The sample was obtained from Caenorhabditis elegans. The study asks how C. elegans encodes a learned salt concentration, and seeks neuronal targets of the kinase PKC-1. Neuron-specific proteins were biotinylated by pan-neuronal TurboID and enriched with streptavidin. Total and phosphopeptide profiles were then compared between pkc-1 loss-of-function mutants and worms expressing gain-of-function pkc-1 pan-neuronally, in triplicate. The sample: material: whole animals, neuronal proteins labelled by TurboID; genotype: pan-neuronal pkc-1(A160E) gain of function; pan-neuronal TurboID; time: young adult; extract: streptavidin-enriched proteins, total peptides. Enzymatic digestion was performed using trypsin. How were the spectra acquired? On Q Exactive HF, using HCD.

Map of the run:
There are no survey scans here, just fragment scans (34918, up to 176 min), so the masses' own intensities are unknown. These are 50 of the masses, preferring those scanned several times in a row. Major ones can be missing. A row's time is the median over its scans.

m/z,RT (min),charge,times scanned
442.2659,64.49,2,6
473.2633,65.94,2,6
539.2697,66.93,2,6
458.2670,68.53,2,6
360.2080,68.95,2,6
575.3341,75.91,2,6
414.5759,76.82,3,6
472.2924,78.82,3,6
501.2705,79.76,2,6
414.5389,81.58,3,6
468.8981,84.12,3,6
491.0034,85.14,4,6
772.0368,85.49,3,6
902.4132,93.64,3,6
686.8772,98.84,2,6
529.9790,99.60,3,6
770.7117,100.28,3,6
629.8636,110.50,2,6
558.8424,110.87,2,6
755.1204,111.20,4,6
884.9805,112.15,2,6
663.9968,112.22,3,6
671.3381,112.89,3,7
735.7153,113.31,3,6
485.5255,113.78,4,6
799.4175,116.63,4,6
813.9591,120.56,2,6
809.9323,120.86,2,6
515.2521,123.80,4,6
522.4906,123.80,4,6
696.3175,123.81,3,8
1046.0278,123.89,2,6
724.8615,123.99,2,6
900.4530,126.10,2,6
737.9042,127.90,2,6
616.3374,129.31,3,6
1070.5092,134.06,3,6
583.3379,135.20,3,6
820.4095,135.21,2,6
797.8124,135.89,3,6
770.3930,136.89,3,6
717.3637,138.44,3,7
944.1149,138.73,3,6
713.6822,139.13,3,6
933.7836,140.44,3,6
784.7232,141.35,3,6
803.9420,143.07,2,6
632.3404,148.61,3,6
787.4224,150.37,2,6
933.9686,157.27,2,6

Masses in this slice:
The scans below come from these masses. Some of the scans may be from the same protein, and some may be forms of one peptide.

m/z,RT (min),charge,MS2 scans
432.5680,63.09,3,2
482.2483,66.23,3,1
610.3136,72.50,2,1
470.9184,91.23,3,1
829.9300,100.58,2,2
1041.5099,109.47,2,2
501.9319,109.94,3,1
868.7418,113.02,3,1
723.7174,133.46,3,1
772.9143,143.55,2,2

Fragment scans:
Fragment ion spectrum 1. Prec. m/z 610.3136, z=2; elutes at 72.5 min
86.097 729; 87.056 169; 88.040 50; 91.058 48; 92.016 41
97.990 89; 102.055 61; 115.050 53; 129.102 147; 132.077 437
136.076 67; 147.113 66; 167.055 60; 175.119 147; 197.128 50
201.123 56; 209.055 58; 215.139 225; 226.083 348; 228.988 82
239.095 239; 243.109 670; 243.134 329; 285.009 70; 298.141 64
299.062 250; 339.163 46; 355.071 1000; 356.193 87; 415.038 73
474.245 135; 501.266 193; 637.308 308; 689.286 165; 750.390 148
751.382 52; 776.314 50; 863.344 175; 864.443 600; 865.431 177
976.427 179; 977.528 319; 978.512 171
What each peak is: 86.097 [L/I immonium] | 87.056 [a1] | 136.076 [Y immonium] | 175.119 [y1] | 226.083 [b2-NH3] | 243.109 [b2] | 339.163 [b3-NH3] | 356.193 [b3] | 474.245 [y4] | 637.308 [y5] | 750.390 [y6] | 864.443 [y7] | 977.528 [y8]
Proposed sequence: NQINIYNANR
Confidence: 0.99

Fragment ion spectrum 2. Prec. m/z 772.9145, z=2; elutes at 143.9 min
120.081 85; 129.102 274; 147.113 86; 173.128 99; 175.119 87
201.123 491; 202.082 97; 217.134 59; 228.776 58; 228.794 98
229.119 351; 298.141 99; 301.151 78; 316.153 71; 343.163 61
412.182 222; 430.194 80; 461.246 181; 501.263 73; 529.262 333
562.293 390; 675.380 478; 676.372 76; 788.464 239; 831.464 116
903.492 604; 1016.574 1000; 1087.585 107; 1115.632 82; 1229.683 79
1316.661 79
What each peak is: 175.119 [y1] | 201.123 [a2] | 202.082 [internal SN] | 229.119 [b2] | 298.141 [b3-H2O] | 301.151 [internal SNV] | 316.153 [b3] | 412.182 [b4-H2O] | 430.194 [b4] | 461.246 [y4] | 501.263 [a5] | 529.262 [b5] | 562.293 [y5] | 675.380 [y6] | 788.464 [y7] | 903.492 [y8] | 1016.574 [y9] | 1115.632 [y10] | 1229.683 [y11]
Proposed sequence: DLSNVLDIITSAQR
Confidence: 0.99

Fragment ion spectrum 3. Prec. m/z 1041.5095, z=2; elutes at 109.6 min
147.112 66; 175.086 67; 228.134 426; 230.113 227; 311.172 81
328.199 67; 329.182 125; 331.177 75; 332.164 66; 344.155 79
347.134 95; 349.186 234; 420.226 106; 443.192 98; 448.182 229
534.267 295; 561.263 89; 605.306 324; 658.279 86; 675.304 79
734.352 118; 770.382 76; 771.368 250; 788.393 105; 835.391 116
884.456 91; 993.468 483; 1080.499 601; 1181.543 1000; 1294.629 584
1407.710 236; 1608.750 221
What each peak is: none
Proposed sequence: unknown

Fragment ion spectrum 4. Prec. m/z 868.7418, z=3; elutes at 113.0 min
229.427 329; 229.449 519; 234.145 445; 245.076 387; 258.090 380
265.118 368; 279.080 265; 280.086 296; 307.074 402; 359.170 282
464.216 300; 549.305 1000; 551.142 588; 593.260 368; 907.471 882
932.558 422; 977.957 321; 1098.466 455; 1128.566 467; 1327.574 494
What each peak is: 359.170 [internal PFN] | 464.216 [y4] | 549.305 [b5] | 593.260 [y5] | 907.471 [b8] | 1098.466 [y9] | 1327.574 [y11]
Proposed sequence: SLKGYPFNPC[Carbamidomethyl]LTQDNYLEMEGK
Confidence: 0.90

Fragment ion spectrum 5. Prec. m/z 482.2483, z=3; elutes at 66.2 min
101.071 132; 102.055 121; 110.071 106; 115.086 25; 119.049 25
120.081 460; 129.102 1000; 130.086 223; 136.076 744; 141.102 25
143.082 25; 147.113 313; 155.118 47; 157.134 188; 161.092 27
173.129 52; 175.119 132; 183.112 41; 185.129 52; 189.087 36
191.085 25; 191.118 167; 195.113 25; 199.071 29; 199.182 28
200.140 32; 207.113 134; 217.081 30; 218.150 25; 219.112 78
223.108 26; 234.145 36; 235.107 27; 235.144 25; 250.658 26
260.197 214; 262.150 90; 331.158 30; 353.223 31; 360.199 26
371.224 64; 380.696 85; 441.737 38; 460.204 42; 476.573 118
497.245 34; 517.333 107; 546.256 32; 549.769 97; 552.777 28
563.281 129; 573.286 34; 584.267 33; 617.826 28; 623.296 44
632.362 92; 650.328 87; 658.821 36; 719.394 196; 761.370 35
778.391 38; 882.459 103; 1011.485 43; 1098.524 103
What each peak is: 102.055 [E immonium] | 120.081 [F immonium] | 129.102 [y1-H2O] | 130.086 [y1-NH3] | 136.076 [Y immonium] | 147.113 [y1] | 183.112 [b2-NH3] | 189.087 [internal SE-CO] | 191.118 [internal AF-CO] | 199.071 [internal SE-H2O] | 200.140 [b2] | 207.113 [internal FS-CO] | 217.081 [internal SE] | 219.112 [internal AF] | 235.107 [internal FS] | 250.658 [y4-NH3++] | 260.197 [y2] | 331.158 [internal SDK] | 360.199 [y6++] | 371.224 [y3-H2O] | 441.737 [y7++] | 460.204 [internal SDKE] | 476.573 [prec-NH3+++] | 497.245 [y8-H2O++] | 517.333 [y4] | 546.256 [b5-NH3] | 549.769 [y9++] | 563.281 [b5] | 584.267 [b10-H2O++] | 623.296 [y10++] | 632.362 [y5] | 658.821 [y11++] | 719.394 [y6] | 882.459 [y7] | 1011.485 [y8] | 1098.524 [y9]
Proposed sequence: KAFSEYSDKELK
Confidence: 0.99

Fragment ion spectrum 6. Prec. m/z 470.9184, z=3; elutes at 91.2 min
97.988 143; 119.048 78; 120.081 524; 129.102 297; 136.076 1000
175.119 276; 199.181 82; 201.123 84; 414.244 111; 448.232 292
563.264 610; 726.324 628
What each peak is: 136.076 [Y immonium] | 175.119 [y1] | 448.232 [y3] | 563.264 [y4] | 726.324 [y5]
Proposed sequence: TKLGATLYDC[Carbamidomethyl]IR
Confidence: 0.90

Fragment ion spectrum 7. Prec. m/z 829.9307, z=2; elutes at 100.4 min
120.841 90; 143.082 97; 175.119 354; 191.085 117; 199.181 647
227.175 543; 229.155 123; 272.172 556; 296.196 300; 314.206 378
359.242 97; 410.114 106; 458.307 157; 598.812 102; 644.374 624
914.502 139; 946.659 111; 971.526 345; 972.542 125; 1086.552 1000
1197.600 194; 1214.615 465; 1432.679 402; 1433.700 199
What each peak is: 175.119 [y1] | 199.181 [a2] | 227.175 [b2] | 296.196 [b3-H2O] | 314.206 [b3] | 359.242 [y3] | 458.307 [y4] | 598.812 [y12-H2O++] | 644.374 [y6] | 914.502 [y9] | 971.526 [y10] | 1086.552 [y11] | 1197.600 [y12-NH3] | 1214.615 [y12] | 1432.679 [y14]
Proposed sequence: IISMQN[Deamidated]GGNVGEVLAR
Confidence: 0.99

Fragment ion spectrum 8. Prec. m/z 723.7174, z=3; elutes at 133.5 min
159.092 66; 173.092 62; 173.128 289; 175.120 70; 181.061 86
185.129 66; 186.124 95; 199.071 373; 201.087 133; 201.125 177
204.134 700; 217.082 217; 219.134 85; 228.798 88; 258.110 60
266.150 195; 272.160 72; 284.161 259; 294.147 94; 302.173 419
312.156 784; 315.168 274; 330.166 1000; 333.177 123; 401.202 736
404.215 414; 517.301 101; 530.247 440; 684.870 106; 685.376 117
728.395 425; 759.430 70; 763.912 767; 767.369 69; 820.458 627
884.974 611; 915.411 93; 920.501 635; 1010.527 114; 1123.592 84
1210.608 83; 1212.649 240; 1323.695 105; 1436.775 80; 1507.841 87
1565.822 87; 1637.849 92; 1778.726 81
What each peak is: 173.092 [internal AE-CO] | 173.128 [internal SL-CO] | 185.129 [internal LA] | 186.124 [y2-H2O] | 199.071 [b2-H2O] | 201.087 [internal AE] | 201.125 [internal SL] | 204.134 [y2] | 217.082 [b2] | 258.110 [internal AEG] | 272.160 [internal SLA] | 302.173 [a3] | 312.156 [b3-H2O] | 315.168 [y3-H2O] | 330.166 [b3] | 333.177 [y3] | 401.202 [b4] | 404.215 [y4] | 517.301 [y5] | 530.247 [b5] | 684.870 [y12++] | 685.376 [y12++ isotope] | 728.395 [y13++] | 759.430 [y7] | 763.912 [y14++] | 820.458 [y15++] | 884.974 [y16++] | 920.501 [y17++] | 1212.649 [y11]
Proposed sequence: [Acetyl]-SSLAEIASRPENLELLAEGK
Confidence: 0.99

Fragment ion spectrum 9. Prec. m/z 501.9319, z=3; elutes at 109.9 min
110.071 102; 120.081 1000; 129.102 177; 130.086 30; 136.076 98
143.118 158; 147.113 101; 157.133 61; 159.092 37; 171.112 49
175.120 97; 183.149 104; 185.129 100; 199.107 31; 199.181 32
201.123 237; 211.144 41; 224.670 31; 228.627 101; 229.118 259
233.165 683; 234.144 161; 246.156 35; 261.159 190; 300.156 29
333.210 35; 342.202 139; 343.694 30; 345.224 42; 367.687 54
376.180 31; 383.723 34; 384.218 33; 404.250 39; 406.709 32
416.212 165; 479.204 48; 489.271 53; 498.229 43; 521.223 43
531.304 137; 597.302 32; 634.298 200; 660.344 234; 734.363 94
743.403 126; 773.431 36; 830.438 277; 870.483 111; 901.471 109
What each peak is: 159.092 [W immonium] | 175.120 [y1] | 246.156 [y2] | 345.224 [y3] | 521.223 [b4] | 531.304 [y4] | 660.344 [y5] | 773.431 [y6] | 870.483 [y7]
Proposed sequence: KC[Carbamidomethyl]TMIPIEWVAR
Confidence: 0.99

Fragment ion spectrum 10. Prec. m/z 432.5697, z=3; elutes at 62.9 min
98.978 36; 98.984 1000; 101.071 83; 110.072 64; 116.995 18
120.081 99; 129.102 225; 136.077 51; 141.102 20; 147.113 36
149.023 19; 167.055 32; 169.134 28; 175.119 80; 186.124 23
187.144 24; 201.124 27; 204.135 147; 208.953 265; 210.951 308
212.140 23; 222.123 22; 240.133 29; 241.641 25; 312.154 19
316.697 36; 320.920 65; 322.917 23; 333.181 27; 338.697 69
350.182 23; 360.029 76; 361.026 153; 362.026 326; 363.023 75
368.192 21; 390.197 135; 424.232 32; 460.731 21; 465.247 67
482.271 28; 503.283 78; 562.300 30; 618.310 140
What each peak is: 101.071 [a1] | 120.081 [b2-H2O++] | 129.102 [y1-H2O] | 147.113 [y1] | 186.124 [y2-H2O] | 204.135 [y2] | 240.133 [b2-NH3] | 241.641 [b4++] | 312.154 [internal PVD] | 333.181 [y3] | 350.182 [y7-H2O++] | 368.192 [b3-NH3] | 390.197 [y4] | 465.247 [b4-NH3] | 482.271 [b4] | 503.283 [y5] | 562.300 [b5-NH3] | 618.310 [y6]
Proposed sequence: QKQPPVDLGEGK
Confidence: 0.99

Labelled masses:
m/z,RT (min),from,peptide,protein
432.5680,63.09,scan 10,QKQPPVDLGEGK,arginine kinase (O45011)
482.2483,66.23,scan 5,KAFSEYSDKELK,arginine kinase (O45011)
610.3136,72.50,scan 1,NQINIYNANR,paic-1
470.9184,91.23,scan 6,TKLGATLYDC[Carbamidomethyl]IR,arginine kinase (O45011)
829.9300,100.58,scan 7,IISMQN[Deamidated]GGNVGEVLAR,ZC434.8
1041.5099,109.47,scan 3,unknown,-
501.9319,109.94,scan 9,KC[Carbamidomethyl]TMIPIEWVAR,paic-1
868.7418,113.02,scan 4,SLKGYPFNPC[Carbamidomethyl]LTQDNYLEMEGK,arginine kinase (O45011)
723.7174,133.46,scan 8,[Acetyl]-SSLAEIASRPENLELLAEGK,paic-1
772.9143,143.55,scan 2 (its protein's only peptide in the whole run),DLSNVLDIITSAQR,cdc-73 (rests on one peptide)

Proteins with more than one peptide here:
- Scans 1, 8 and 9: 3 peptides of Probable multifunctional protein ADE2 (paic-1, Q10457). These scans cover residues 2-21, 94-105 and 411-420 of its 423 residues.
- Scans 4, 5, 6 and 10: 4 peptides of arginine kinase (CELE_W10C8.5, O45011). These scans cover residues 85-96, 137-148, 172-193 and 196-207 of its 399 residues.